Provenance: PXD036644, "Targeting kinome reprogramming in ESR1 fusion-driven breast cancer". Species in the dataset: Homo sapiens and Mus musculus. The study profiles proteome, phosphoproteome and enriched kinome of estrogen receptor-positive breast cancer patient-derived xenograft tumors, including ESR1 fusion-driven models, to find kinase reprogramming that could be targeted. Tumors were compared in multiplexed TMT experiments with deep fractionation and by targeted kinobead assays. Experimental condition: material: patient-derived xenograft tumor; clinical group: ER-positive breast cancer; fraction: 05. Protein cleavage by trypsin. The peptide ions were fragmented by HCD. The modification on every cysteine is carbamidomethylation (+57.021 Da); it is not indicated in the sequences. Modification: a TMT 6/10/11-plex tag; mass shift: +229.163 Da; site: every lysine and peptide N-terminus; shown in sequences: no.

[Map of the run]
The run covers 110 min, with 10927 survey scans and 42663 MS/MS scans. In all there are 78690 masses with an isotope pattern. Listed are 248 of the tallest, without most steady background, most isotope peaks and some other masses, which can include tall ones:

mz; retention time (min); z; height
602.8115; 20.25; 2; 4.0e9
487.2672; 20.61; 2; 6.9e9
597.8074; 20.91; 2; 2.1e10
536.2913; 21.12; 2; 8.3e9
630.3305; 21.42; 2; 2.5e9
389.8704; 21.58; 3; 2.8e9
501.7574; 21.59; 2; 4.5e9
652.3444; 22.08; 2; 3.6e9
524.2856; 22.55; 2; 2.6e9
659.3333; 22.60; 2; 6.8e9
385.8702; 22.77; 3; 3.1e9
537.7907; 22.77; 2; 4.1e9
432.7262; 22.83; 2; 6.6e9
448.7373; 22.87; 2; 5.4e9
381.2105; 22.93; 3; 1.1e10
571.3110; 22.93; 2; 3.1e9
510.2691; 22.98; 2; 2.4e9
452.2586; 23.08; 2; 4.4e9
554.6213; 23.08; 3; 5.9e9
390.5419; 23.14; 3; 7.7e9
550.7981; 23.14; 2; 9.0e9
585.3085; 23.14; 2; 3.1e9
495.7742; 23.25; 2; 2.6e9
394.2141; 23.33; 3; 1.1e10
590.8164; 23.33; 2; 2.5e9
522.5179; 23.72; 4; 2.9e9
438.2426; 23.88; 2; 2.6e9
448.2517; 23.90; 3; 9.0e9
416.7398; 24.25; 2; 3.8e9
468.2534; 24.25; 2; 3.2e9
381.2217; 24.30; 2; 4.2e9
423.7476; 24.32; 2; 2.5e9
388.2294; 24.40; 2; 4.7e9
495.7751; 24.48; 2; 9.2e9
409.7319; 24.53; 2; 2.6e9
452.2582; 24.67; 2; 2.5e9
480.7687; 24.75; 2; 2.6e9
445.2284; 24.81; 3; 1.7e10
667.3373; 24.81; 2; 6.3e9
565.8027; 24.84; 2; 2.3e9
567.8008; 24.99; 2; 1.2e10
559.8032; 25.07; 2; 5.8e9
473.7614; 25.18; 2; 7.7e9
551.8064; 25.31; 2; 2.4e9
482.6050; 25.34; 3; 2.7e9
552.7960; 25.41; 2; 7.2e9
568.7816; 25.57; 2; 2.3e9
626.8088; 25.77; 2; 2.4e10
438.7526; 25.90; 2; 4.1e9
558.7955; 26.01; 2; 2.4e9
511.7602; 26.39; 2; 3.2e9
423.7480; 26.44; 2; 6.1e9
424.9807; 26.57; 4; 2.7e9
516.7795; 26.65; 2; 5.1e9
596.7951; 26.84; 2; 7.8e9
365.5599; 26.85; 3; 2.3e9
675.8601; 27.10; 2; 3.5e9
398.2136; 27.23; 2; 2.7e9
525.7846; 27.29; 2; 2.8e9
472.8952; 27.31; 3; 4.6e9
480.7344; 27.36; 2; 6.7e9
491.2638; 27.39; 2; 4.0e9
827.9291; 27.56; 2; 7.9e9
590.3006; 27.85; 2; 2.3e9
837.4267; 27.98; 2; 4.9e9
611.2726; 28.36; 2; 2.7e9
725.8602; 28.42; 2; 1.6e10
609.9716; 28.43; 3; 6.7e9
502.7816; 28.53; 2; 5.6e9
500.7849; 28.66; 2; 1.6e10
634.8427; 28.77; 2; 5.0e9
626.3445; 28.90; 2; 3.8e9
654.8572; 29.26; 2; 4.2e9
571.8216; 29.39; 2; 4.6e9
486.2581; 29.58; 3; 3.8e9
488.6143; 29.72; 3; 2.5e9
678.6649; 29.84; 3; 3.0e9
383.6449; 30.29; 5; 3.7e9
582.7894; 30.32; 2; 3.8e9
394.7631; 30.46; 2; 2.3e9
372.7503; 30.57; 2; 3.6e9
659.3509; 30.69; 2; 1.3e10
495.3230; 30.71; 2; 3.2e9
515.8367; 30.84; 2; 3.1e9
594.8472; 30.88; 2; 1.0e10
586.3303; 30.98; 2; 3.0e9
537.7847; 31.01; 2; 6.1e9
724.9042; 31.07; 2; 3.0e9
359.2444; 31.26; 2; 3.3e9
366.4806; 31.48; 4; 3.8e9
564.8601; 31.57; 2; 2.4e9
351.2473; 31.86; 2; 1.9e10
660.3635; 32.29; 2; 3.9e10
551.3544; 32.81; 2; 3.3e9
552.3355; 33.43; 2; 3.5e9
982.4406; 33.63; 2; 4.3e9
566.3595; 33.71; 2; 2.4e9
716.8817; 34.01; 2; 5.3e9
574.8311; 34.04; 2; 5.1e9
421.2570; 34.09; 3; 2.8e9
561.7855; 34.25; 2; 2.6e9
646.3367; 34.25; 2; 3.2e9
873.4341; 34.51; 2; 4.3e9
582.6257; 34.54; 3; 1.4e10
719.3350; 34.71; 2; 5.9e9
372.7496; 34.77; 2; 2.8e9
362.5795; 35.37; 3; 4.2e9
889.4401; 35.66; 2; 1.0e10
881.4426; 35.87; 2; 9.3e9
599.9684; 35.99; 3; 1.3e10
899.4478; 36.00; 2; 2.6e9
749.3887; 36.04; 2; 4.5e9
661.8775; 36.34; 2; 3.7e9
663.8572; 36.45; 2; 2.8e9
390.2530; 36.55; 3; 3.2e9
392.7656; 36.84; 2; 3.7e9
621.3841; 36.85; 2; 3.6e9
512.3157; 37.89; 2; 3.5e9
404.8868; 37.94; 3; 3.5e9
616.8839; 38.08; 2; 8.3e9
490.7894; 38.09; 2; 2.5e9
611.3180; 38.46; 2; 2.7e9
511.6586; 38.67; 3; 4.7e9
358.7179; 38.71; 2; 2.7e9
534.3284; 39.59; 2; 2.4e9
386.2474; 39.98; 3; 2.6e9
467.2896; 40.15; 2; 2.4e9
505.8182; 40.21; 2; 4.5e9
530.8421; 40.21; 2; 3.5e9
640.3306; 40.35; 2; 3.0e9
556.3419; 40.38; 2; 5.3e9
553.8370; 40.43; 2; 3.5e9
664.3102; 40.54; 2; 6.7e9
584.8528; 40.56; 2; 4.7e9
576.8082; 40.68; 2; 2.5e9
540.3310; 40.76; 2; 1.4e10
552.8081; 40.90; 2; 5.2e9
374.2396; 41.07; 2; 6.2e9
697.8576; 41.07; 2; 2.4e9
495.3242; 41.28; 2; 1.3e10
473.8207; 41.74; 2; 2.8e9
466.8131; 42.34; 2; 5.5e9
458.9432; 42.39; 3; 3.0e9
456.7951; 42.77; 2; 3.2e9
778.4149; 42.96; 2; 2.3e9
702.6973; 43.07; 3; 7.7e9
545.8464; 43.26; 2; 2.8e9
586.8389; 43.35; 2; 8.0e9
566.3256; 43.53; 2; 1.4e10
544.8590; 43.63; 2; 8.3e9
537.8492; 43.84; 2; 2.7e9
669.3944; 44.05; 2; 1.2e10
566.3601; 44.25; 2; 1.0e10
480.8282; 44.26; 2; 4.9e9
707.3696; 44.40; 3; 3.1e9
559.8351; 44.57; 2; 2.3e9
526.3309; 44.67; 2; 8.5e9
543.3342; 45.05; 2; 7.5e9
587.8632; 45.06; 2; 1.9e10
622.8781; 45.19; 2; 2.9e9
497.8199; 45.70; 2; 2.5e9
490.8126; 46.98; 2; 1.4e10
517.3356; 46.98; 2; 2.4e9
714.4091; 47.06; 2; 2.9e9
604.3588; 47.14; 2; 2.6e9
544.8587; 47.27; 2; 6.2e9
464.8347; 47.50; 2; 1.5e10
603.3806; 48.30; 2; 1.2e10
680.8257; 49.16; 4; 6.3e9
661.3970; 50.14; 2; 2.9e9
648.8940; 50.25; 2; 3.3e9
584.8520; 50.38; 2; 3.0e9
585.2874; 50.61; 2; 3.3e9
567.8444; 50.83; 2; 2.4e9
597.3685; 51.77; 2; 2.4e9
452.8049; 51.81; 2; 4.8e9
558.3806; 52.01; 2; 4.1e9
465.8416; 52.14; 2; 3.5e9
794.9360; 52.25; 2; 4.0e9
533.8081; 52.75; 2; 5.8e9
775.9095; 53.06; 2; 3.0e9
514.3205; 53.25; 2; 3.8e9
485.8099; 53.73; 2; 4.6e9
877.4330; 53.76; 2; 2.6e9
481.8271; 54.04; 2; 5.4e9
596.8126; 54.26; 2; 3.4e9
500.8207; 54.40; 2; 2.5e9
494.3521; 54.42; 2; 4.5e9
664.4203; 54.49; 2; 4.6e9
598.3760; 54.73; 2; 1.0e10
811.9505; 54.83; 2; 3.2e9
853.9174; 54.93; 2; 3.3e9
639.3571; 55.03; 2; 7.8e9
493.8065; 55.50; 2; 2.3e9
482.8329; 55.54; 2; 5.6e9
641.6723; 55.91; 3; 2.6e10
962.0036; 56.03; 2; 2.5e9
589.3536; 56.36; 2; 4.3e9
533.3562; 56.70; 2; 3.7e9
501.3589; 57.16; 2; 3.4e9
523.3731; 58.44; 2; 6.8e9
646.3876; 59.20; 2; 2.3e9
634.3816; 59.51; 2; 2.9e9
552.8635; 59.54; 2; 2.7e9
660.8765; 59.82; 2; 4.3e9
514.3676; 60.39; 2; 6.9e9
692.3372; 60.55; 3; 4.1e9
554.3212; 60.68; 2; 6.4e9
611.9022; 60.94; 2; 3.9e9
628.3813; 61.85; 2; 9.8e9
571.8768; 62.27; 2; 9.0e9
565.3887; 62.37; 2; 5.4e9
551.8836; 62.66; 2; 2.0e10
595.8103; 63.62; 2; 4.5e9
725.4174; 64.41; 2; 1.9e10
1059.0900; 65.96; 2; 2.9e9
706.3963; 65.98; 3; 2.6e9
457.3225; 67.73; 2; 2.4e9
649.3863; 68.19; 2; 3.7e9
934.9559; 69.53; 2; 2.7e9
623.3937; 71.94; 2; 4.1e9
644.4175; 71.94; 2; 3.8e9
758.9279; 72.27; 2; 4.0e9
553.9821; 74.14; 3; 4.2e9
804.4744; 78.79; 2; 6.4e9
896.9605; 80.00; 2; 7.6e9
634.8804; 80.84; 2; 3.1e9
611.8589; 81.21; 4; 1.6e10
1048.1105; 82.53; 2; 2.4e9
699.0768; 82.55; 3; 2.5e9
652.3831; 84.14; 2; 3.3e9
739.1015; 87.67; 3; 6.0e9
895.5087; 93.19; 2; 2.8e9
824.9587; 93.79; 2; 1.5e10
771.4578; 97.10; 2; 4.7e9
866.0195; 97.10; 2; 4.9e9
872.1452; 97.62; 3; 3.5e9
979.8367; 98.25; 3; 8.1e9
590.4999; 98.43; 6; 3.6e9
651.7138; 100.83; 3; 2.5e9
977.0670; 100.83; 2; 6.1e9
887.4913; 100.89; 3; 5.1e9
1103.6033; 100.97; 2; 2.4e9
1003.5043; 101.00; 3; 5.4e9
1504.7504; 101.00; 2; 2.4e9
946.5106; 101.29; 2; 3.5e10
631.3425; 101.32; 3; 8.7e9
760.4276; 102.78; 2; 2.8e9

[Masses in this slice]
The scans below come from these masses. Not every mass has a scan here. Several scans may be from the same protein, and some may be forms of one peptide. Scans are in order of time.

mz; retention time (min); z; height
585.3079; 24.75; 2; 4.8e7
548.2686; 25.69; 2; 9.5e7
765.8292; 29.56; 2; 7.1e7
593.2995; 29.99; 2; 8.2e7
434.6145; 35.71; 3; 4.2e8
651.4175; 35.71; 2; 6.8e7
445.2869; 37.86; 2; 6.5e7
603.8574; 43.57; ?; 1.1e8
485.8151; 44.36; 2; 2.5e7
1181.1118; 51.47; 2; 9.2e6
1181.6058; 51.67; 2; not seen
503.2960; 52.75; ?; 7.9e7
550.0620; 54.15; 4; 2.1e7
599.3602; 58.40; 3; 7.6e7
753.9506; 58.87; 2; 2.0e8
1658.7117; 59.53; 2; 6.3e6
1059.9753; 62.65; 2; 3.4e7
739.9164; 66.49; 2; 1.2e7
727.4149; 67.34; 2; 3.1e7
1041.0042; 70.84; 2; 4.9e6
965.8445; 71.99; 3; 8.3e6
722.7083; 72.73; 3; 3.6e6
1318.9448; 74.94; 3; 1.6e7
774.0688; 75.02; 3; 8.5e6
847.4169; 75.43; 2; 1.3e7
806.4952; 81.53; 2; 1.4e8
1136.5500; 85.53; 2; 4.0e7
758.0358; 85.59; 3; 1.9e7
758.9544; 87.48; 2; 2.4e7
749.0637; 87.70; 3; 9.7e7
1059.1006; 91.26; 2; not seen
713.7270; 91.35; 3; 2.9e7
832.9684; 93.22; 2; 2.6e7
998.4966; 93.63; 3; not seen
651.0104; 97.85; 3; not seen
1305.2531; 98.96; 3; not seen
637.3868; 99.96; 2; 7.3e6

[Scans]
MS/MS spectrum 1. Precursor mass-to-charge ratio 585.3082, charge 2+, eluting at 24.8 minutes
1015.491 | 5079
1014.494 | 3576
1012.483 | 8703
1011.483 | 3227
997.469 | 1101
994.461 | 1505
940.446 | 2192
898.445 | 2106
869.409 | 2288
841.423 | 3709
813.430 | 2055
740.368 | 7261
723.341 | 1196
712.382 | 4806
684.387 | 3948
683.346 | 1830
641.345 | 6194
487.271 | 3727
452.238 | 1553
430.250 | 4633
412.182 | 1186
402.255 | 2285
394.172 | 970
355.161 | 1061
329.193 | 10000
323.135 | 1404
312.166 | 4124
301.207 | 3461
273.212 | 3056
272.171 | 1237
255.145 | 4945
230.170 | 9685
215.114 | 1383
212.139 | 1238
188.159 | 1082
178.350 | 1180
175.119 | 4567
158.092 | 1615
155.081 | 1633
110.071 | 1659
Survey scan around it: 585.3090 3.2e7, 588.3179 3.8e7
Assignment: AEGPGAEGPR - 99%
Peak labels: y3 (329.193); whole tag (230.170); y8 (740.368); b5 (641.345); y2-NH3 (255.145); b6 (712.382); b2 (430.250); y1 (175.119); y3-NH3 (312.166); a6 (684.387); b3 (487.271); b7 (841.423); b1 (301.207); a1 (273.212); y9 (869.409); a2 (402.255); b8 (898.445); a7 (813.430); y7 (683.346); internal-GP (155.081); y1-NH3 (158.092); y2 (272.171); y8-NH3 (723.341); internal-PGAEG (412.182); internal-PGAE (355.161)

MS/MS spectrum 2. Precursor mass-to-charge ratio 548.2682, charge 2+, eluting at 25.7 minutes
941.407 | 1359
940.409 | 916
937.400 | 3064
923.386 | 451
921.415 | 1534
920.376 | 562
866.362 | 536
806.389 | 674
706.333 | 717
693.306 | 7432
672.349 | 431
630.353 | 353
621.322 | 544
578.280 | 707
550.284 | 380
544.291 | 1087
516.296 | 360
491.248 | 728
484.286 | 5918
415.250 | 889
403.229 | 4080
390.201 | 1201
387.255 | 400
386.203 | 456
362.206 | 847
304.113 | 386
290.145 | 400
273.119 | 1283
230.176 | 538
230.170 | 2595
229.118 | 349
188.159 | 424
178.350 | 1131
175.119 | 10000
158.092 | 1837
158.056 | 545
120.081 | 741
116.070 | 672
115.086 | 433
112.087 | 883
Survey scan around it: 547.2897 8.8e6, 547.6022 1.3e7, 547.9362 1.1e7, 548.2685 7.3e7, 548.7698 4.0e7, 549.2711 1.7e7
Assignment: CTSDLDR - 99%
Peak labels: y1 (175.119); b4 (693.306); y3 (403.229); whole tag (230.170); y1-NH3 (158.092); b6 (921.415); y2-NH3 (273.119); b1 (390.201); Imm-R-NH3 (112.087); a1 (362.206); b2 (491.248); y6 (706.333); b3 (578.280); b5 (806.389); y3-NH3 (386.203); y2 (290.145); internal-TSD (304.113); a3 (550.284); internal-DL (229.118)

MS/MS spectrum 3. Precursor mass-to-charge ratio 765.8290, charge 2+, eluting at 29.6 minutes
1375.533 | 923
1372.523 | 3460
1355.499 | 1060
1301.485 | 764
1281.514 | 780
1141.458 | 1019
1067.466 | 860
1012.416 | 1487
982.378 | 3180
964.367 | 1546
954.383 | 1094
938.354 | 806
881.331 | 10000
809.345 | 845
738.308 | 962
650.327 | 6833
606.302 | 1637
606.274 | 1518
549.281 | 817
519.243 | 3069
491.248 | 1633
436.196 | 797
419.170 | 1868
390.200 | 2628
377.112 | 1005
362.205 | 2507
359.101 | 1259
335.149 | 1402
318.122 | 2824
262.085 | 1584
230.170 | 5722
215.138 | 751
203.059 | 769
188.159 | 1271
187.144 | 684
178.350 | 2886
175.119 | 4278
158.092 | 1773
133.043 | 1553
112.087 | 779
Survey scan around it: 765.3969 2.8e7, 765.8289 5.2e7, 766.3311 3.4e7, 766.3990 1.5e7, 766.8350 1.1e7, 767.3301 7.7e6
Assignment: CESCDTLTCR - 99%
Peak labels: b5 (881.331); y5 (650.327); whole tag (230.170); y1 (175.119); b6 (982.378); b2 (519.243); y2-NH3 (318.122); b1 (390.200); a1 (362.205); y3-NH3 (419.170); y1-NH3 (158.092); a2 (491.248); internal-TC (262.085); Imm-C(cam) (133.043); b6-H2O (964.367); b3 (606.274); y8 (1012.416); y2 (335.149); internal-ESC-H2O (359.101); a6 (954.383); y9 (1141.458); internal-ESC (377.112); y4 (549.281); y3 (436.196); Imm-R-NH3 (112.087); internal-TL (215.138); internal-TL-CO (187.144)

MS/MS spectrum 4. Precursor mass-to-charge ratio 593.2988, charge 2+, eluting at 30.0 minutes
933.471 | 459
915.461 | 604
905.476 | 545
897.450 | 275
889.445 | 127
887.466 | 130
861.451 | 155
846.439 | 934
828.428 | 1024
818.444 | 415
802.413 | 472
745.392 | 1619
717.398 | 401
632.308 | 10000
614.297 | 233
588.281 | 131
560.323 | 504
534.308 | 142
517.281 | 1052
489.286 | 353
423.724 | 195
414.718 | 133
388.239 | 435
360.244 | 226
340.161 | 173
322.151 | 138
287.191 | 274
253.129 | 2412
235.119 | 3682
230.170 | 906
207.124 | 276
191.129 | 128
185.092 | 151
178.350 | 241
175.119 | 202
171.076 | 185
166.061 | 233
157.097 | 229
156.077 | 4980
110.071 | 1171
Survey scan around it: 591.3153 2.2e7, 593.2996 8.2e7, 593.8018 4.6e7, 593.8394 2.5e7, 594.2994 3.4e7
Assignment: GTEDITSPH - 99%
Peak labels: b4 (632.308); y1 (156.077); y2-H2O (235.119); y2 (253.129); b5 (745.392); Imm-H (110.071); b3 (517.281); b6-H2O (828.428); b6 (846.439); whole tag (230.170); b7-H2O (915.461); a7 (905.476); b7 (933.471); b2 (388.239); a6 (818.444); a5 (717.398); a3 (489.286); b1 (287.191); b4-H2O (614.297); internal-SP-CO (157.097); a2 (360.244); y3 (340.161); internal-SP (185.092); y3-H2O (322.151)

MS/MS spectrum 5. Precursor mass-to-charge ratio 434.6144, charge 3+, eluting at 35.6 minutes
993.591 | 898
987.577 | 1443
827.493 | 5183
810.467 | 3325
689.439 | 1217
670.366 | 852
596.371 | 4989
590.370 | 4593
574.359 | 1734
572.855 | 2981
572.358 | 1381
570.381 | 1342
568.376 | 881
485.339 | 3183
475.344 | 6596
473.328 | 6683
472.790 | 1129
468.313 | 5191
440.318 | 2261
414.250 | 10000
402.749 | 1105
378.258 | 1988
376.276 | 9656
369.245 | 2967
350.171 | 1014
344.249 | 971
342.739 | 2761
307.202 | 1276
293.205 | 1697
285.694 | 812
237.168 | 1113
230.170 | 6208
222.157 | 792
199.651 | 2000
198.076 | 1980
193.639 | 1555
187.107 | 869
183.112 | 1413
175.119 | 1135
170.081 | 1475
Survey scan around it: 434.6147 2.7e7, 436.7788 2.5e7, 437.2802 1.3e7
Assignment: RVQVDVK - 99%
Peak labels: b5(2+) (414.250); y1 (376.276); y2 (475.344); whole tag (230.170); b2-NH3 (468.313); b5 (827.493); b3-NH3 (596.371); y3 (590.370); b5-NH3 (810.467); b2 (485.339); b1(2+) (193.639); y3-H2O (572.358); b3(2+) (307.202); y4 (689.439)

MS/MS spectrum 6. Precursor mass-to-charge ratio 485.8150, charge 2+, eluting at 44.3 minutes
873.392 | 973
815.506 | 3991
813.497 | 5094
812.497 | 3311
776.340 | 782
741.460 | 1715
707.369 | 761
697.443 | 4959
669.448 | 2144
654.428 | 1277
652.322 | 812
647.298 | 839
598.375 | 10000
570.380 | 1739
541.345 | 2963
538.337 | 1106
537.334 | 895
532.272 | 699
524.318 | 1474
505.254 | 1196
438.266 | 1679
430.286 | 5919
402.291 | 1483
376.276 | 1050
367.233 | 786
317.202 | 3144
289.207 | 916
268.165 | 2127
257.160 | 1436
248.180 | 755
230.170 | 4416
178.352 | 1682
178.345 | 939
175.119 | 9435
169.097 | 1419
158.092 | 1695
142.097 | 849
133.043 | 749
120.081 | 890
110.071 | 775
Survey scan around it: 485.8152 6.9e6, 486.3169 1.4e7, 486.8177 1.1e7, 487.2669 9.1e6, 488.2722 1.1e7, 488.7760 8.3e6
Assignment: SLPAVVR - 98%
Peak labels: b4 (598.375); y1 (175.119); b2 (430.286); b5 (697.443); whole tag (230.170); b1 (317.202); y5 (541.345); a5 (669.448); internal-PAV (268.165); a4 (570.380); y1-NH3 (158.092); a2 (402.291); y5-NH3 (524.318); y2-NH3 (257.160); internal-PA (169.097); y6 (654.428); a1 (289.207); internal-PAVV (367.233)

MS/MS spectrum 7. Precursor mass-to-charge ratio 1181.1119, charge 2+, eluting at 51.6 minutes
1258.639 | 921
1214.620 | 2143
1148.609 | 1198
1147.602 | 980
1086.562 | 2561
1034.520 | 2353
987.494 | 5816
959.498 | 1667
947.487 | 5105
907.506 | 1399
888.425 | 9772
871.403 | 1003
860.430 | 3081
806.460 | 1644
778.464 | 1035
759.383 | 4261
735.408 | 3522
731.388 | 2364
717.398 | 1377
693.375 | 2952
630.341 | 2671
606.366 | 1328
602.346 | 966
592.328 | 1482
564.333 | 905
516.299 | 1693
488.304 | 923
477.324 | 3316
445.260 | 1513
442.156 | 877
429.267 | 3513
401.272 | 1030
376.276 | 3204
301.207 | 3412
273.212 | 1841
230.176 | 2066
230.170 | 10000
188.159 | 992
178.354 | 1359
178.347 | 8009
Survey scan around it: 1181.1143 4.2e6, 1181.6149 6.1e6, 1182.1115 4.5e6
Assignment: AQSNEEVVQLSPDEETK - 99%
Peak labels: whole tag (230.170); b6 (888.425); b7 (987.494); y6 (947.487); b5 (759.383); y4 (735.408); b2 (429.267); b1 (301.207); y2 (477.324); y1 (376.276); a6 (860.430); b4 (630.341); b8 (1086.562); a5 (731.388); y7 (1034.520); b9 (1214.620); a1 (273.212); b3 (516.299); a7 (959.498); y4-H2O (717.398); y3 (606.366); y8 isotope (1148.609); a2 (401.272); b6-NH3 (871.403); y8 (1147.602); a4 (602.346); a3 (488.304); y9-NH3 (1258.639)

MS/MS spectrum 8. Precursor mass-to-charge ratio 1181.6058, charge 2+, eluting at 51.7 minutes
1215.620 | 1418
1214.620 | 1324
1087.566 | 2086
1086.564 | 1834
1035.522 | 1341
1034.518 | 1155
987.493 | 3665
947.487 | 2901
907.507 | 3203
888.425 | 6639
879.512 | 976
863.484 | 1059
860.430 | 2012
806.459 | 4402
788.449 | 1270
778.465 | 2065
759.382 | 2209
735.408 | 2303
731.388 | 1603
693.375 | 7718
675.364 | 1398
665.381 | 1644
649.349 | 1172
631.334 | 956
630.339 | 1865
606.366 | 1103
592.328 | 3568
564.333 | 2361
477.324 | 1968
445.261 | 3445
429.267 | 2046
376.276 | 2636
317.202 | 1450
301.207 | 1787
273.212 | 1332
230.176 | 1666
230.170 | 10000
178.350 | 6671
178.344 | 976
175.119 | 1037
Assignment: AQSNEEVVQLSPDEETK picked at isotope +1 - 80%; else AQSNEEVVQ(deam)LSPDEETK - 10%
Deamidation and a 13C precursor both add about 1 Da.
Peak labels, assuming the first: whole tag (230.170); b6 (888.425); b7 (987.493); y6 (947.487); y1 (376.276); y4 (735.408); b5 (759.382); b8 isotope (1087.566); b2 (429.267); a6 (860.430); y2 (477.324); b4 (630.339); b8 (1086.564); b1 (301.207); a5 (731.388); b9 isotope (1215.620); y7 isotope (1035.522); a1 (273.212); b9 (1214.620); y7 (1034.518); y3 (606.366)

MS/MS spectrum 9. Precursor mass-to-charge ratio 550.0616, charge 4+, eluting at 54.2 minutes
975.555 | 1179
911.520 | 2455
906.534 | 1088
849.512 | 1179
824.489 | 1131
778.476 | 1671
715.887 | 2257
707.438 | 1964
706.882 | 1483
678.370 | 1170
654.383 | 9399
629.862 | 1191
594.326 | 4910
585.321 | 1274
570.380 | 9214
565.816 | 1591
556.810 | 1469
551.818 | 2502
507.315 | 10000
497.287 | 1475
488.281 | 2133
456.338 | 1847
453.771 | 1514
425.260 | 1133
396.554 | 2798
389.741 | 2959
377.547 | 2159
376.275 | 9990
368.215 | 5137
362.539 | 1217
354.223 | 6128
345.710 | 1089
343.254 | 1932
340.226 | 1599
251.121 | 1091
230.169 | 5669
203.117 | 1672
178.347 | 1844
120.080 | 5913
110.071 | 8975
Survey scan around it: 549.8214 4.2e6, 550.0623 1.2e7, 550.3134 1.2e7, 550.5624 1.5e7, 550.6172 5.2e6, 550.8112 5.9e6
Assignment: IINHAAGSHGVSGIFMK - 99%
Peak labels: y2 (507.315); y1 (376.275); y3 (654.383); b3 (570.380); Imm-H (110.071); b4(2+) (354.223); Imm-F (120.080); whole tag (230.169); b10(2+) (594.326); b5(2+) (389.741); b10(3+) (396.554); y6 (911.520); b13(2+) (715.887); b9(3+) (377.547); b8-H2O(2+) (488.281); b4 (707.438); b1 (343.254); b2 (456.338); b5 (778.476); b9(2+) (565.816); b7(2+) (453.771); b13-H2O(2+) (706.882); b8(2+) (497.287); b9-H2O(2+) (556.810); b10-H2O(2+) (585.321); b6 (849.512); b8-H2O (975.555); b12-H2O(2+) (678.370); b6(2+) (425.260); y5 (824.489); b4-NH3(2+) (345.710); b7 (906.534)

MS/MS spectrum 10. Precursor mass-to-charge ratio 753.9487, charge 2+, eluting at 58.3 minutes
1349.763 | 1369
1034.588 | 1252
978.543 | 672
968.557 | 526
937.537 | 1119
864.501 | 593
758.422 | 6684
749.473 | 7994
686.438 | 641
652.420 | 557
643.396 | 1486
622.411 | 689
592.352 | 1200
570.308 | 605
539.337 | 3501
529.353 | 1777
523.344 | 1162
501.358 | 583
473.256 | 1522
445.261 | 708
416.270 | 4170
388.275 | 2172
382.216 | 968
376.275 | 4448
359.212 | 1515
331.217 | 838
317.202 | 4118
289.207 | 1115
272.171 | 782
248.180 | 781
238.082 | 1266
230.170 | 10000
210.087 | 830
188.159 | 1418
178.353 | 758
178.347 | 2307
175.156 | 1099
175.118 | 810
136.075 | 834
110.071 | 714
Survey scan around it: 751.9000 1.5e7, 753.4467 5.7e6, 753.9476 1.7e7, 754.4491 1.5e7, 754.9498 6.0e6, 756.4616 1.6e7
Assignment: SVINDPIYK - 99%
Peak labels: whole tag (230.170); y4 (749.473); b5 (758.422); y1 (376.275); b2 (416.270); b1 (317.202); y2 (539.337); a2 (388.275); b3 (529.353); b4 (643.396); a1 (289.207); Imm-Y (136.075); y6 (978.543); y5 (864.501); a3 (501.358); y3 (652.420); b7 (968.557)

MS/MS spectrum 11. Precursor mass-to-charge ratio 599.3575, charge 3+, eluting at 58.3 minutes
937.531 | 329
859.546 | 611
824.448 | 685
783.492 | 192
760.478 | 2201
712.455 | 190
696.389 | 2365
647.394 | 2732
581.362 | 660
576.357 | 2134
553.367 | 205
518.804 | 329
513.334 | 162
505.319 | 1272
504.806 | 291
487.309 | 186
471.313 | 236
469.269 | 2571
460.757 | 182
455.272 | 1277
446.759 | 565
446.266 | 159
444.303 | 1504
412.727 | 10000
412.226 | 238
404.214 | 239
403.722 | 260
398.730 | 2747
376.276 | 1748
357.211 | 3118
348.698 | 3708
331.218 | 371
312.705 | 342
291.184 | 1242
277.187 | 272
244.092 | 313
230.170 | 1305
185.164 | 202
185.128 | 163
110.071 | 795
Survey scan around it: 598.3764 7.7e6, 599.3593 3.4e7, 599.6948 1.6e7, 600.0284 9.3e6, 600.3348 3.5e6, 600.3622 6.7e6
Assignment: TLHDQLVLAAEK - 99%
Peak labels: b5(2+) (412.727); b4(2+) (348.698); y4 (647.394); b6(2+) (469.269); b4 (696.389); y5 (760.478); y3 (576.357); y1 (376.276); b2 (444.303); whole tag (230.170); y2 (505.319); b3(2+) (291.184); Imm-H (110.071); b5 (824.448); b3 (581.362); y6 (859.546); b1 (331.218); b7(2+) (518.804); b6 (937.531); internal-DQ (244.092); b5-H2O(2+) (403.722); b5-NH3(2+) (404.214); a3 (553.367); y2-H2O (487.309); b6-NH3(2+) (460.757); internal-LA (185.128)

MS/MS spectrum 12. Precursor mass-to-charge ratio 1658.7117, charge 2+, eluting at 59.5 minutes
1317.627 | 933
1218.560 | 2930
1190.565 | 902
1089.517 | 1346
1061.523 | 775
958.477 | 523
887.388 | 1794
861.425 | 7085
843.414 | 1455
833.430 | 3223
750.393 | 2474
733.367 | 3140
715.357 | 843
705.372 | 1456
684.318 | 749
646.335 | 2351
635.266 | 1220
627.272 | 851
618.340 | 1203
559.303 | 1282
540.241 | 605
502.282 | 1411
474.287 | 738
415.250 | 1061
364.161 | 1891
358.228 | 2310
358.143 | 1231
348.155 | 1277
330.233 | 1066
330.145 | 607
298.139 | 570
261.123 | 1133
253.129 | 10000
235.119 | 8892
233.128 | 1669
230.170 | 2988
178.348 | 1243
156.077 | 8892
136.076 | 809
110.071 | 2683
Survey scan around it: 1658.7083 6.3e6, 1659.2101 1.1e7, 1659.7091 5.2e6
Assignment: QGSGSSQPMEVQEGYGFGSGDDPYSSAEPH - 99%
Peak labels: y2 (253.129); y1 (156.077); y2-H2O (235.119); b7 (861.425); a7 (833.430); b6 (733.367); whole tag (230.170); b10 (1218.560); Imm-H (110.071); b5 (646.335); b1 (358.228); y3-H2O (364.161); y8 (887.388); internal-PY-CO (233.128); a6 (705.372); b7-H2O (843.414); b3 (502.282); b9 (1089.517); b4 (559.303); internal-PYS (348.155); internal-PME (358.143); internal-PYSSAE (635.266); a5 (618.340); internal-PY (261.123); a1 (330.233); b2 (415.250); b11 (1317.627); a10 (1190.565); y6 (627.272); b6-H2O (715.357); Imm-Y (136.076); a9 (1061.523); a3 (474.287); internal-PYS-H2O (330.145); y5 (540.241); internal-AEP (298.139); b8 (958.477)

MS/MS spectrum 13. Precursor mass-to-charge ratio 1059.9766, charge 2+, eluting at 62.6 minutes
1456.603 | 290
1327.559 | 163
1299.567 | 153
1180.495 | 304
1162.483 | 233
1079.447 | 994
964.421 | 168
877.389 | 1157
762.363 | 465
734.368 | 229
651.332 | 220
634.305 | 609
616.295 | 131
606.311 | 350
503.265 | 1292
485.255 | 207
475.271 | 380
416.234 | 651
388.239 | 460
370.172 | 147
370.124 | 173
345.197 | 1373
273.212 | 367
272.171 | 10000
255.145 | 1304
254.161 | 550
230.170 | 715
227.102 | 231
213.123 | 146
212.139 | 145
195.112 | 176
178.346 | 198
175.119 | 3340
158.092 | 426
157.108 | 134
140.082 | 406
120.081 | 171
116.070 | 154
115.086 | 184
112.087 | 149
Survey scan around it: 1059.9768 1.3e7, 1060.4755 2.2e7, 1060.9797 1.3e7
Assignment: DASMQDSDTFEIYDPR - 99%
Peak labels: y2 (272.171); y1 (175.119); b1 (345.197); y2-NH3 (255.145); b3 (503.265); b6 (877.389); b8 (1079.447); whole tag (230.170); b2 (416.234); b4 (634.305); y2-H2O (254.161); b5 (762.363); a2 (388.239); y1-NH3 (158.092); a3 (475.271); a4 (606.311); b9 (1180.495); b11 (1456.603); b9-H2O (1162.483); a5 (734.368); b3-H2O (485.255); Imm-F (120.081); b7 (964.421); b10 (1327.559); a10 (1299.567); Imm-R-NH3 (112.087); y3-NH3 (370.172); y1-H2O (157.108); b4-H2O (616.295)

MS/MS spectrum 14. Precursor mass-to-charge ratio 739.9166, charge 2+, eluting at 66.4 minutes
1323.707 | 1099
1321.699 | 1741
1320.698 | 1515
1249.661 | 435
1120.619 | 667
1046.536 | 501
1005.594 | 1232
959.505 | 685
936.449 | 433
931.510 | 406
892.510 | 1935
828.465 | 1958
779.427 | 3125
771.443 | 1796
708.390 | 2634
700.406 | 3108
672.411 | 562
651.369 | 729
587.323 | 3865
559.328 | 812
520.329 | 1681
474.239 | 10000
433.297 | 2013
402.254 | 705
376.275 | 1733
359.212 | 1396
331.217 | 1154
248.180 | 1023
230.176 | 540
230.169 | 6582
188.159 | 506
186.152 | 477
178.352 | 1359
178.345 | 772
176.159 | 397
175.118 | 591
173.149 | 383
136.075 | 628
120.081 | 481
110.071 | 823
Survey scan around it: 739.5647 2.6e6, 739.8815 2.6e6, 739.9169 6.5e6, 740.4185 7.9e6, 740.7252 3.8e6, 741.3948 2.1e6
Assignment: EDILAGMSGK - 99%
Peak labels: b2 (474.239); whole tag (230.169); b3 (587.323); y6 (779.427); b4 (700.406); y5 (708.390); y2 (433.297); b6 (828.465); y7 (892.510); b5 (771.443); y1 (376.275); y3 (520.329); b1 (359.212); y8 (1005.594); a1 (331.217); a3 (559.328); y4 (651.369); b7 (959.505); y9 (1120.619); a4 (672.411); b8 (1046.536); a7 (931.510)

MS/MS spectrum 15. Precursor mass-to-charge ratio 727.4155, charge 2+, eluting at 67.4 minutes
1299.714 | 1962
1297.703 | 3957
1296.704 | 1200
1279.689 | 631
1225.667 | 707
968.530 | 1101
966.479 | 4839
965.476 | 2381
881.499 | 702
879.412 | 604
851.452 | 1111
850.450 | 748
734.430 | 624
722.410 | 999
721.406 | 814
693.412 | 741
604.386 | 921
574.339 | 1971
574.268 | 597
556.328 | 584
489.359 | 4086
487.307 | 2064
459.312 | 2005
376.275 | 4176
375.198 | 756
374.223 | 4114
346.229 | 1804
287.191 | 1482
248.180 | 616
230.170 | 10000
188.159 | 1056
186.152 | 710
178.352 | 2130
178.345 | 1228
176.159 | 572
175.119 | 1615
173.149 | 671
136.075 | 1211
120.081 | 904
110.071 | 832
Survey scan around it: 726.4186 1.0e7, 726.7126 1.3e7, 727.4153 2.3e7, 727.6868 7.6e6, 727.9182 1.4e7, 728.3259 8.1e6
Assignment: GSISFEDLK - 99%
Peak labels: whole tag (230.170); y1 (376.275); b2 (374.223); y2 (489.359); b7 (965.476); b3 (487.307); a3 (459.312); b4 (574.339); a2 (346.229); b1 (287.191); y3 (604.386); Imm-F (120.081); b5 (721.406); b6 (850.450); a5 (693.412); b4-H2O (556.328)

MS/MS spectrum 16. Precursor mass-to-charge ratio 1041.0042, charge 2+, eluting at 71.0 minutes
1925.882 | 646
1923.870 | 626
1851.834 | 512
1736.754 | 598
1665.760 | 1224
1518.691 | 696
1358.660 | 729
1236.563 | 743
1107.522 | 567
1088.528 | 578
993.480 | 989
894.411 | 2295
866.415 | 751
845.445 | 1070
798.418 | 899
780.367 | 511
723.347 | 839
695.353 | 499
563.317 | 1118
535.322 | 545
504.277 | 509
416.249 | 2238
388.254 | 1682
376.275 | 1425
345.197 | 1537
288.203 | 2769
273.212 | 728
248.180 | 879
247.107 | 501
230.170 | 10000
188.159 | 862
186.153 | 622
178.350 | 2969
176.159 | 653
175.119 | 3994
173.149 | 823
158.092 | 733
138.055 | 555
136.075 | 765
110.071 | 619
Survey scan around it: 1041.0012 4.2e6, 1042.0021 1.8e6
Assignment: WFCGNVNEQNVLSER - 99%
Peak labels: whole tag (230.170); y1 (175.119); b5 (894.411); b1 (416.249); a1 (388.254); y14 (1665.760); b2 (563.317); y7 (845.445); b6 (993.480); b3 (723.347); a5 (866.415); b8 (1236.563); y1-NH3 (158.092); y12 (1358.660); y13 (1518.691); y9 (1088.528); b7 (1107.522); a2 (535.322); b4 (780.367); y4 (504.277); a3 (695.353)

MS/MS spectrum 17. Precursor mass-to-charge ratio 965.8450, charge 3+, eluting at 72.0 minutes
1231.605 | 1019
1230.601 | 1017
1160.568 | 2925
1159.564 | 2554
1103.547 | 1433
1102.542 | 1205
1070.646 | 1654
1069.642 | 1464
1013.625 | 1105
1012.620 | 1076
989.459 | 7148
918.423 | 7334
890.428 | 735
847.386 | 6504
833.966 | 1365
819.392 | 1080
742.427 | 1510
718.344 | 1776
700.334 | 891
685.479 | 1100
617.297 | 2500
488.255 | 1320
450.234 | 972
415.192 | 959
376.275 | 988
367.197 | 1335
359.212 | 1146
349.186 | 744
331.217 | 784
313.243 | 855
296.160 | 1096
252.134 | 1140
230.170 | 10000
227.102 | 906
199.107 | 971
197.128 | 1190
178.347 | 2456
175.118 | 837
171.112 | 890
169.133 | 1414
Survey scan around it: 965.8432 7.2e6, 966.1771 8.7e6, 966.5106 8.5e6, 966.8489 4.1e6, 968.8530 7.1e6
Assignment: EEETEAAIGAPPTATEGPETKPVL - 99%
Peak labels: whole tag (230.170); b6 (918.423); b7 (989.459); b5 (847.386); b9 isotope (1160.568); b9 (1159.564); b3 (617.297); b4 (718.344); y8 isotope (1070.646); y8 (1069.642); b8 isotope (1103.547); internal-PV-CO (169.133); internal-APPT (367.197); b2 (488.255); b8 (1102.542); internal-PV (197.128); b1 (359.212); y7 isotope (1013.625); y4 (685.479); internal-PPT (296.160); a5 (819.392); y7 (1012.620); b10 isotope (1231.605); b10 (1230.601); internal-PT (199.107); internal-PE (227.102); b4-H2O (700.334); internal-IG (171.112); a1 (331.217); a6 (890.428)

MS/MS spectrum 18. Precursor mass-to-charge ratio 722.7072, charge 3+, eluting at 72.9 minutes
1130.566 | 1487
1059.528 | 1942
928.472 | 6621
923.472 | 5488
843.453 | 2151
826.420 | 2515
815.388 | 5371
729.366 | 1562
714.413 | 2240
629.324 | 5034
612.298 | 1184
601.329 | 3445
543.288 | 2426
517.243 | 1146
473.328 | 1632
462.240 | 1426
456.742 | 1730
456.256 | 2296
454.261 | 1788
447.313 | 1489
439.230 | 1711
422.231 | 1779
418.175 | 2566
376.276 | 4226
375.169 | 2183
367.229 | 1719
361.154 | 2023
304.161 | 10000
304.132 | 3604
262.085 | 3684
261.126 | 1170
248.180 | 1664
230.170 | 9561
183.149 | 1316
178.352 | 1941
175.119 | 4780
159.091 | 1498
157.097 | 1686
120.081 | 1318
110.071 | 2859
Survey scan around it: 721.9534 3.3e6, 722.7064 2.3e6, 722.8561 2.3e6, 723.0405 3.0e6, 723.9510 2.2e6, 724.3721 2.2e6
Assignment: HSFLESEALPPWSPPSR - 99%
Peak labels: whole tag (230.170); y8 (923.472); y1 (175.119); b3 (601.329); Imm-H (110.071); y7 (826.420); y5 (543.288); y4 (456.256); b4 (714.413); b5 (843.453); b7 (1059.528); b2 (454.261); b5(2+) (422.231); b6-H2O(2+) (456.742); b1 (367.229); y4-NH3 (439.230); y6 (729.366); Imm-W (159.091); b8 (1130.566); y8(2+) (462.240); Imm-F (120.081)

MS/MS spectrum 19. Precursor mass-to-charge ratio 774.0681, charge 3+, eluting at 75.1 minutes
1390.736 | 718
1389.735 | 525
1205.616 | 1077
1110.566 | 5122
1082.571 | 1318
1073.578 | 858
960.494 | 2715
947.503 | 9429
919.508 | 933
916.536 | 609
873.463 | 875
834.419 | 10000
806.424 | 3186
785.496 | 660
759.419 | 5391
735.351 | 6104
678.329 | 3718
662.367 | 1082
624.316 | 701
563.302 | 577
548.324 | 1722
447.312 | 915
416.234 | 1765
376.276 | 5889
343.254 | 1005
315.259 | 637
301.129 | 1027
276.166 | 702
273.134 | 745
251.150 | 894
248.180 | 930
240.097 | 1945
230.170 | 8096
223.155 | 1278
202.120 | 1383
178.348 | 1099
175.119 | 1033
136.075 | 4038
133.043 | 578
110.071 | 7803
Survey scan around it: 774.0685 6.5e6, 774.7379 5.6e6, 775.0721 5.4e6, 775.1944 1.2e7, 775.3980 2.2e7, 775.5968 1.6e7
Assignment: ADFDGVLYHISNPNGDK - 99%
Peak labels: b6 (834.419); b7 (947.503); whole tag (230.170); Imm-H (110.071); b5 (735.351); y1 (376.276); y5 (759.419); b8 (1110.566); Imm-Y (136.075); b4 (678.329); a6 (806.424); y7 (960.494); b2 (416.234); y3 (548.324); a8 (1082.571); internal-HI-CO (223.155); y4 (662.367); internal-YH (301.129); a7 (919.508); internal-HI (251.150); y6 (873.463); y8 (1073.578); internal-YH-CO (273.134); b9(2+) (624.316); b3 (563.302)

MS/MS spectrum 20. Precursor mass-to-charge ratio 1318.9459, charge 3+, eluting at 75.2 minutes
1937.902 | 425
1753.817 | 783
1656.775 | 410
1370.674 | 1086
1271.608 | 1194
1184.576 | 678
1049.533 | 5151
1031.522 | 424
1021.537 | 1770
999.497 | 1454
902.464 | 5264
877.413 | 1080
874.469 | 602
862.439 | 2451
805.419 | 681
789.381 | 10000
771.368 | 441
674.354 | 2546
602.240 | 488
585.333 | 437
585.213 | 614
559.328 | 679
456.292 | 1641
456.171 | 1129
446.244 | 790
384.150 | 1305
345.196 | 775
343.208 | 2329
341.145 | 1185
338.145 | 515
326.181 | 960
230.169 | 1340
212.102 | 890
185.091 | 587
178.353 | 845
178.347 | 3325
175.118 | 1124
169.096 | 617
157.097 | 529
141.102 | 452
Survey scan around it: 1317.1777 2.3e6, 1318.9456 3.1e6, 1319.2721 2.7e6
Assignment: not identified
Some peaks fit a peptide that may have been co-isolated: DTLDDLFPNEDEQSPAPSPGGGDVSGQHGGYEIPAR (3+, m/z 1318.60): y1 (175.118); y3 (343.208); b2 (446.244); y4 (456.292); b3 (559.328); y5 (585.333); b4 (674.354); b5 (789.381); y7 (805.419); y8 (862.439); b6 (902.464); y9 (999.497); b7 (1049.533); y11 (1184.576); y12 (1271.608); y13 (1370.674); y17 (1656.775); y18 (1753.817); y20 (1937.902)

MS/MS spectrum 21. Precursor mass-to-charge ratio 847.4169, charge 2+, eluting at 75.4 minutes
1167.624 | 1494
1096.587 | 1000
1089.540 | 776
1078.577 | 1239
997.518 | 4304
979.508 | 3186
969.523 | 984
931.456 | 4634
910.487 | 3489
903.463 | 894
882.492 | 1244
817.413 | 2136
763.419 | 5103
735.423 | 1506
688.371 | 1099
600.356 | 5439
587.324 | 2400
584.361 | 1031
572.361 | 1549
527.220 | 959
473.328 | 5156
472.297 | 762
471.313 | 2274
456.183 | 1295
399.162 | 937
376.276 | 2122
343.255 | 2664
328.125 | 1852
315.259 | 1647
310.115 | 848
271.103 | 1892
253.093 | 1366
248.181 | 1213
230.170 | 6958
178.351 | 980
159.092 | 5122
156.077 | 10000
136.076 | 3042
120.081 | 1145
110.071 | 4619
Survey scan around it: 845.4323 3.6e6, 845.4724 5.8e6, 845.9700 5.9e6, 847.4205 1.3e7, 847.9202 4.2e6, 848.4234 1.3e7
Assignment: LQEYFSVAAGAGDH - 90%
Peak labels: y1 (156.077); whole tag (230.170); b3 (600.356); b4 (763.419); Imm-H (110.071); b6 (997.518); b5 (910.487); b6-H2O (979.508); Imm-Y (136.076); b1 (343.255); b2 (471.313); y2 (271.103); y3 (328.125); a1 (315.259); a3 (572.361); a4 (735.423); b8 (1167.624); y2-H2O (253.093); y5 (456.183); a5 (882.492); b7-H2O (1078.577); Imm-F (120.081); b7 (1096.587); a6 (969.523); y6 (527.220); y4 (399.162); y3-H2O (310.115)

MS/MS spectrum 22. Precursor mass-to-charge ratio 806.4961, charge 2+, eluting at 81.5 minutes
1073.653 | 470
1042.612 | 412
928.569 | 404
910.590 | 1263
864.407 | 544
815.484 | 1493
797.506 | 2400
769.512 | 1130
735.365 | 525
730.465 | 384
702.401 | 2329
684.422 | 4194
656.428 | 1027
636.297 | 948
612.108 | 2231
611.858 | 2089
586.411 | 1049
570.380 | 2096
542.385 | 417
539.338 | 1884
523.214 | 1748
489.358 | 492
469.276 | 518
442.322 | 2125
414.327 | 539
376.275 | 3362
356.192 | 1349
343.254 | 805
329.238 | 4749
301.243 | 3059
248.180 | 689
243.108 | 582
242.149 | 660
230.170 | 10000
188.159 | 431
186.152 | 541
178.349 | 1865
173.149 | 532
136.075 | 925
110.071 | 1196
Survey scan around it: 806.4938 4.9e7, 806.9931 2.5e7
Assignment: VIQNIIYYK - 99%
Peak labels: whole tag (230.170); b1 (329.238); b4 (684.422); y1 (376.275); a1 (301.243); b5 (797.506); y3 (702.401); b2 (442.322); b3 (570.380); y2 (539.338); y4 (815.484); internal-IQN (356.192); b6 (910.590); a5 (769.512); a4 (656.428); Imm-Y (136.075); internal-IQ (242.149); internal-QN (243.108); a2 (414.327); internal-IQNI (469.276); b7 (1073.653); a3 (542.385); y6 (1042.612); y5 (928.569)

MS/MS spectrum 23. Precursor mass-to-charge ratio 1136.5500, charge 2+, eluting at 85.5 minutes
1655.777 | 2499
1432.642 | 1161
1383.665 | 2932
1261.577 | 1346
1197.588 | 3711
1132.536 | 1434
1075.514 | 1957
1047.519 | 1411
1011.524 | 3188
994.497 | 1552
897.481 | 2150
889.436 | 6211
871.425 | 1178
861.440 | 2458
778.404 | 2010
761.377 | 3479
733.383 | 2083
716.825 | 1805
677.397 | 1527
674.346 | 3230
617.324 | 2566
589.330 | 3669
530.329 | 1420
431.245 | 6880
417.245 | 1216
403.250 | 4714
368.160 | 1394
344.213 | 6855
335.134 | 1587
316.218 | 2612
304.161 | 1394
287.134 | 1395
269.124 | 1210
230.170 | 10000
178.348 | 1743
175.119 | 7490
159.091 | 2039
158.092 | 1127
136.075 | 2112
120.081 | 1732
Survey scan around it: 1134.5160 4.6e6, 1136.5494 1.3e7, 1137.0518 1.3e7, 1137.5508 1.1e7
Assignment: NSWGSQWGENGYFLIER - 99%
Peak labels: whole tag (230.170); y1 (175.119); b2 (431.245); b1 (344.213); b6 (889.436); a2 (403.250); y10 (1197.588); a3 (589.330); b5 (761.377); b4 (674.346); y8 (1011.524); y11 (1383.665); a1 (316.218); b3 (617.324); y14 (1655.777); a6 (861.440); y7 (897.481); Imm-Y (136.075); a5 (733.383); Imm-W (159.091); b7 (1075.514); Imm-F (120.081); internal-NGY (335.134); y8-NH3 (994.497); y5 (677.397); b8 (1132.536); y4 (530.329); a7 (1047.519); y2-NH3 (287.134); y2 (304.161); internal-GYF (368.160); b9 (1261.577); y3 (417.245); b6-H2O (871.425); b11 (1432.642); y1-NH3 (158.092)

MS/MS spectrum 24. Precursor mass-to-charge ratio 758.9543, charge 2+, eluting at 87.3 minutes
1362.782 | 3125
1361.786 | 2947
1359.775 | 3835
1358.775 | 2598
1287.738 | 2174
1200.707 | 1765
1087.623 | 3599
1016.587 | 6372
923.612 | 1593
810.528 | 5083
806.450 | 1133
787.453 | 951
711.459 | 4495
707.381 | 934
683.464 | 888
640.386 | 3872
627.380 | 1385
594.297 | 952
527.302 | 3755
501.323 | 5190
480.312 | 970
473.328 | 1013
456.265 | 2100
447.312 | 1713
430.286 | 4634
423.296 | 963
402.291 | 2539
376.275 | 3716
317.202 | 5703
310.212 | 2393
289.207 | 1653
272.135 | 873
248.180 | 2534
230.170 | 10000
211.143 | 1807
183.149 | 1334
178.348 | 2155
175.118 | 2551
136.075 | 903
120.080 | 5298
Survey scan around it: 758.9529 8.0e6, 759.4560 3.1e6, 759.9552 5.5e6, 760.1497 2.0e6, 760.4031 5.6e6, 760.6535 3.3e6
Assignment: SIAPIVIFASNR - 99%
Peak labels: whole tag (230.170); y9 (1016.587); b1 (317.202); Imm-F (120.080); b3 (501.323); b6 (810.528); b2 (430.286); b5 (711.459); y10 (1087.623); y1 (175.118); a2 (402.291); internal-PIV (310.212); internal-PI (211.143); y11 (1200.707); a1 (289.207); b7 (923.612); internal-PI-CO (183.149); y7 (806.450); a3 (473.328); internal-PIVI (423.296); y5 (594.297); y6 (707.381); a5 (683.464); y2-NH3 (272.135)

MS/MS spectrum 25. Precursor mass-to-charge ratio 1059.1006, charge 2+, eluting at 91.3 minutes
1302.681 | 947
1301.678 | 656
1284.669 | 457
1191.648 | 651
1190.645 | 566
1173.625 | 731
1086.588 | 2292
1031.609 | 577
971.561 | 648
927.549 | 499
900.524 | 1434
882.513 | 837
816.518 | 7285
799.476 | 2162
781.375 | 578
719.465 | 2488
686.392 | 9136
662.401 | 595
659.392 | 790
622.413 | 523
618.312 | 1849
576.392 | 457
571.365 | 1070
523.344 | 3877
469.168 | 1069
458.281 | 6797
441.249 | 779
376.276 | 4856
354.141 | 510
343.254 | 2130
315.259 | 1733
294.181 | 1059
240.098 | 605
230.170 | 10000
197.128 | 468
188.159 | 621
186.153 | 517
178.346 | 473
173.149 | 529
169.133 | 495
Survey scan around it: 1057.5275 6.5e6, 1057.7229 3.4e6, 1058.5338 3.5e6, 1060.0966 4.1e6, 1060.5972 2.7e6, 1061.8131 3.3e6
Assignment: LDLDLTADSQPPVFK - 99%
Peak labels: whole tag (230.170); b4 (686.392); y5 (816.518); b2 (458.281); y1 (376.276); y2 (523.344); y4 (719.465); b8 (1086.588); b5 (799.476); b1 (343.254); a1 (315.259); b6 (900.524); b3 (571.365); internal-PPV (294.181); b10 isotope (1302.681); b6-H2O (882.513); internal-PPVF (441.249); b9 (1173.625); b10 (1301.678); b7 (971.561); y7 (1031.609); y3 (622.413); y6-NH3 (927.549); internal-PV-CO (169.133); internal-PV (197.128)

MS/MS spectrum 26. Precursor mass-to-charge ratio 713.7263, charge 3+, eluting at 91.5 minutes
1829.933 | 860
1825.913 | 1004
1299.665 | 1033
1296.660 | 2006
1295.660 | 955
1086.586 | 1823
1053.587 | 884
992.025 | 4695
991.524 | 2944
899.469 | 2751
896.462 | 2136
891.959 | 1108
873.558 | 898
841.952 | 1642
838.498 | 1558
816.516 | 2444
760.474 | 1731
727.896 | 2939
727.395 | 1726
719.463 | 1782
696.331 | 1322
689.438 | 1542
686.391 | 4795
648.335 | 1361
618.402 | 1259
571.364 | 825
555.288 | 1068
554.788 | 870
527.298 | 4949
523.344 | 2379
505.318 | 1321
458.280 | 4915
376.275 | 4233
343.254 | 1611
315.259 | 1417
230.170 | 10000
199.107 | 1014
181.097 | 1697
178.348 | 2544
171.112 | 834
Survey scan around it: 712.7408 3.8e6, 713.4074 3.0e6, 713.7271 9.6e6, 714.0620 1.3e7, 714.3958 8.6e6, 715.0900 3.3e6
Assignment: not identified

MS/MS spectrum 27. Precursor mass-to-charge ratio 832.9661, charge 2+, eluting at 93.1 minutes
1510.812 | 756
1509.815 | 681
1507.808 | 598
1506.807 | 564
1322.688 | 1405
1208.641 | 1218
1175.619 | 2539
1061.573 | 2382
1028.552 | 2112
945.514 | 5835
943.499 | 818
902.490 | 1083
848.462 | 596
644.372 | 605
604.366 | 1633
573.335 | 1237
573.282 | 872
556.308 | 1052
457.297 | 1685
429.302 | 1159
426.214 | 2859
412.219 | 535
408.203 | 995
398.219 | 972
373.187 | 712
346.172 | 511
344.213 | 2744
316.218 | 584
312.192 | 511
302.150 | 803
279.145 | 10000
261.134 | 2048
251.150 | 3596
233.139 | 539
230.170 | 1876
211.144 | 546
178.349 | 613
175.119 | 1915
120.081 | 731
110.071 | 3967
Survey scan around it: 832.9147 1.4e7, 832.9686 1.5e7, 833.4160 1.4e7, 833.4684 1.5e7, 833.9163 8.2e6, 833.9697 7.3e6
Assignment: NIFPSNLVSAAFR - 90%
Peak labels: b1 (344.213); y10 (1061.573); y1 (175.119); whole tag (230.170); b2 (457.297); b3 (604.366); y11 (1208.641); a2 (429.302); b6 (902.490); Imm-F (120.081); a1 (316.218); internal-PSNL (412.219)

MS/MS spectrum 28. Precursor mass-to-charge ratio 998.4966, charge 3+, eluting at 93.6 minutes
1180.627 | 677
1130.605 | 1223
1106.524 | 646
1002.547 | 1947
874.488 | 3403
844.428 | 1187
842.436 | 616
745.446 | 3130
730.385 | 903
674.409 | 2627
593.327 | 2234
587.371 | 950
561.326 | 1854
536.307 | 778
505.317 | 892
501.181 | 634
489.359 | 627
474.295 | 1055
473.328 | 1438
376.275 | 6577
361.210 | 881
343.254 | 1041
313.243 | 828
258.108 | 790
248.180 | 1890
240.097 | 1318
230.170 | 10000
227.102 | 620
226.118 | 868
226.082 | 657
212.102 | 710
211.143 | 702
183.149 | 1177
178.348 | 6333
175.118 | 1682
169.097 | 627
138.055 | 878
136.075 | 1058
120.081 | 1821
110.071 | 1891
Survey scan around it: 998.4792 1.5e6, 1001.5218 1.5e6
Assignment: MLSLAEQQLVDCAQAFN(deam)NHGCK - 70%; else MLSLAEQQLVDCAQAFNNHGCK picked at isotope +1 - 25%
Deamidation and a 13C precursor both add about 1 Da.
Peak labels, assuming the first: whole tag (230.170); y1 (376.275); b6 (874.488); b5 (745.446); b4 (674.409); y3 (593.327); b7 (1002.547); Imm-H (110.071); b3 (561.326); Imm-F (120.081); internal-EQ-H2O (240.097); b8 (1130.605); y5 (844.428); b2 (474.295); y4 (730.385); b1 (361.210); internal-EQ (258.108); y2 (536.307); y7 (1106.524)

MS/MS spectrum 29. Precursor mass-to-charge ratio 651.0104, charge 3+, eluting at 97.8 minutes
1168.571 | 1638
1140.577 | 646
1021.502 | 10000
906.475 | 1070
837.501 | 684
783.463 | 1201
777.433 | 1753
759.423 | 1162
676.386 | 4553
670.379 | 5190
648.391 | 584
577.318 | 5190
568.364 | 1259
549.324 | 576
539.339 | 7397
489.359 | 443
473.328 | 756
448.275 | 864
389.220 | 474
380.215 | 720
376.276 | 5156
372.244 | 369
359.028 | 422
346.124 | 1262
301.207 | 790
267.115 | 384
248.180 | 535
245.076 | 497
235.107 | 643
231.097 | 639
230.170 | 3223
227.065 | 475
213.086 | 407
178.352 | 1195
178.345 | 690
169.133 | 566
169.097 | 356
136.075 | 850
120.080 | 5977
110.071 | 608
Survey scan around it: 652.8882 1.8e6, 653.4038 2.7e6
Assignment: AFEVTEDFLMYK - 99%
Peak labels: b7 (1021.502); y2 (539.339); Imm-F (120.080); b3 (577.318); y3 (670.379); y1 (376.276); b4 (676.386); whole tag (230.170); b5 (777.433); b8 (1168.571); internal-TED (346.124); y4 (783.463); b5-H2O (759.423); b6 (906.475); b2 (448.275); Imm-Y (136.075); b1 (301.207); a8 (1140.577); internal-TE (231.097); a4 (648.391); a3 (549.324); internal-ED (245.076); internal-ED-H2O (227.065); internal-TE-H2O (213.086)

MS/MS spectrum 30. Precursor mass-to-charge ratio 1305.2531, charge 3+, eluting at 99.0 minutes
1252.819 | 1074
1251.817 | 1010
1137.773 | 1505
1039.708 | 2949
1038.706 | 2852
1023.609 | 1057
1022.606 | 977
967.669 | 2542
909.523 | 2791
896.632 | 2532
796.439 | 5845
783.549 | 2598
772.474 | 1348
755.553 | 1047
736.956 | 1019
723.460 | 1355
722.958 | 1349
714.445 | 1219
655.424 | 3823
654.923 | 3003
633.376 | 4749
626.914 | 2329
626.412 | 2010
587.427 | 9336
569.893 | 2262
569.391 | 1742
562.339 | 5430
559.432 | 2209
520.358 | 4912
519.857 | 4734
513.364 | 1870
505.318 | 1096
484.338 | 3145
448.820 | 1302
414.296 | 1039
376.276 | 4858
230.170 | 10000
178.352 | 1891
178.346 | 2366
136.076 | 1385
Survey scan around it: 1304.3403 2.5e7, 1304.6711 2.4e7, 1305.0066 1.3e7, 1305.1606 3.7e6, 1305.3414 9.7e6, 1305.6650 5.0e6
Assignment: no peptide assigned

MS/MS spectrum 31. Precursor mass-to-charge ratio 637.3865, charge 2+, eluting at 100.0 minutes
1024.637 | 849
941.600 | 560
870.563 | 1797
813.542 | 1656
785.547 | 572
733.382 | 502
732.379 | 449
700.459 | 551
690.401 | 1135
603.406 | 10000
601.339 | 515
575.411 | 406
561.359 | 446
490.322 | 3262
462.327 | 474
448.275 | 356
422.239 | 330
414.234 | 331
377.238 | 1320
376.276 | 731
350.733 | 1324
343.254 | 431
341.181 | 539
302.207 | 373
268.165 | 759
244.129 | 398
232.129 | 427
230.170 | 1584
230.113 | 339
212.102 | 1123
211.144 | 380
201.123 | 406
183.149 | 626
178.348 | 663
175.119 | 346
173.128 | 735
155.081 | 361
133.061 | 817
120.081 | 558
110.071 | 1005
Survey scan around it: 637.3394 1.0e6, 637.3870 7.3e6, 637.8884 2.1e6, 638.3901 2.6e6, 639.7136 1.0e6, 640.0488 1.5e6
Assignment: FILPIGATVN - 99%
Peak labels: b3 (603.406); b2 (490.322); b6 (870.563); b5 (813.542); whole tag (230.170); b1 (377.238); internal-GAT-H2O (212.102); b8-H2O (1024.637); y1 (133.061); internal-PIG (268.165); internal-TV-CO (173.128); internal-LP-CO (183.149); a5 (785.547); b7 (941.600); Imm-F (120.081); b4 (700.459); a2 (462.327); y2 (232.129); internal-TV (201.123); a3 (575.411); internal-LP (211.144); internal-GAT (230.113)

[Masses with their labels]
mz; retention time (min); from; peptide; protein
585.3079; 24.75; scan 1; AEGPGAEGPR; TRIM28
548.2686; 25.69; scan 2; CTSDLDR; Agt
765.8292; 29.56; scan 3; CESCDTLTCR; TRIM28
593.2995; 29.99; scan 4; GTEDITSPH; RUVBL1
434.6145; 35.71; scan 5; RVQVDVK; TRIM28
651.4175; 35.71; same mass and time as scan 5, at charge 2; RVQVDVK; TRIM28
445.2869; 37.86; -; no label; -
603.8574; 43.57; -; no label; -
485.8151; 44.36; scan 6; SLPAVVR; HAUS3
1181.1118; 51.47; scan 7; AQSNEEVVQLSPDEETK; RNASEL
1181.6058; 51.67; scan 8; AQSNEEVVQLSPDEETK picked at isotope +1 (uncertain); RNASEL
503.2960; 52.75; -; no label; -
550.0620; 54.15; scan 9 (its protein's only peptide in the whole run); IINHAAGSHGVSGIFMK; ERGIC2 (rests on one peptide)
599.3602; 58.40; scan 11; TLHDQLVLAAEK; Agt
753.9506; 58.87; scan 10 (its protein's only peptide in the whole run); SVINDPIYK; UGT2B17 (rests on one peptide)
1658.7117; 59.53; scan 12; QGSGSSQPMEVQEGYGFGSGDDPYSSAEPH; TRIM28
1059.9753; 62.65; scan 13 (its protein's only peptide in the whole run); DASMQDSDTFEIYDPR; CWC27 (rests on one peptide)
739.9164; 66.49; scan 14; EDILAGMSGK; Top2b
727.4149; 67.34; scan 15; GSISFEDLK; RNASEL
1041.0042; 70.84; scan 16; WFCGNVNEQNVLSER; HAUS3
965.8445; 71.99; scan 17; EEETEAAIGAPPTATEGPETKPVL; TRIM28
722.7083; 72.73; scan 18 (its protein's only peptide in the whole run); HSFLESEALPPWSPPSR; MAP9 (rests on one peptide)
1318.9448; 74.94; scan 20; no label; -
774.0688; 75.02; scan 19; ADFDGVLYHISNPNGDK; ARPC2
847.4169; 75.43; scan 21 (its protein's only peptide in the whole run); LQEYFSVAAGAGDH; Itpa (rests on one peptide)
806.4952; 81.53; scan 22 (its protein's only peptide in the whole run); VIQNIIYYK; PHKB (rests on one peptide)
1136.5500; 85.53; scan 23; NSWGSQWGENGYFLIER; Ctsh
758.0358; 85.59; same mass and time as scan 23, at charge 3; NSWGSQWGENGYFLIER; Ctsh
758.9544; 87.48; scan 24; SIAPIVIFASNR; RUVBL1
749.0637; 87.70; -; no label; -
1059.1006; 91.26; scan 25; LDLDLTADSQPPVFK; TRIM28
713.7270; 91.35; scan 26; no label; -
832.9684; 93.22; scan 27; NIFPSNLVSAAFR; SLC1A5
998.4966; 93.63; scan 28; MLSLAEQQLVDCAQAFN(deam)NHGCK (uncertain); Ctsh
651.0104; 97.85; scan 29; AFEVTEDFLMYK; Ctsh
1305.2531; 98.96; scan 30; no label; -
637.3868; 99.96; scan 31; FILPIGATVN; SLC1A5 (or a close relative)

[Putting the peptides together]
- Scans 1, 3, 5, 12, 17 and 25: 6 peptides of Transcription intermediary factor 1-beta (TRIM28, Q13263). These scans cover residues 221-230, 290-296, 435-464, 493-507, 555-578 and 582-591 of its 835 residues.
- Scans 2 and 11: 2 peptides of Angiotensinogen (Agt, P11859, Mus musculus). These scans cover residues 74-85 and 340-346 of its 477 residues.
- Scans 4 and 24: 2 peptides of RuvB-like 1 (RUVBL1, Q9Y265). These scans cover residues 322-333 and 340-348 of its 456 residues.
- Scans 6 and 16: 2 peptides of HAUS augmin-like complex subunit 3 (HAUS3, Q68CZ6). These scans cover residues 42-56 and 335-341 of its 603 residues.
- Scans 7, 8 and 15: 2 peptides of 2-5A-dependent ribonuclease (RNASEL, Q05823). These scans cover residues 535-560 of its 741 residues.
- Scans 23, 28 and 29: 3 peptides of Pro-cathepsin H (Ctsh, P49935, Mus musculus). These scans cover residues 159-180, 250-261 and 299-315 of its 333 residues.
- Scans 27 and 31: 2 peptides of Neutral amino acid transporter B(0) (SLC1A5, Q15758). These scans cover residues 190-202 and 377-386 of its 541 residues. 1 of the peptides could also come from a close relative.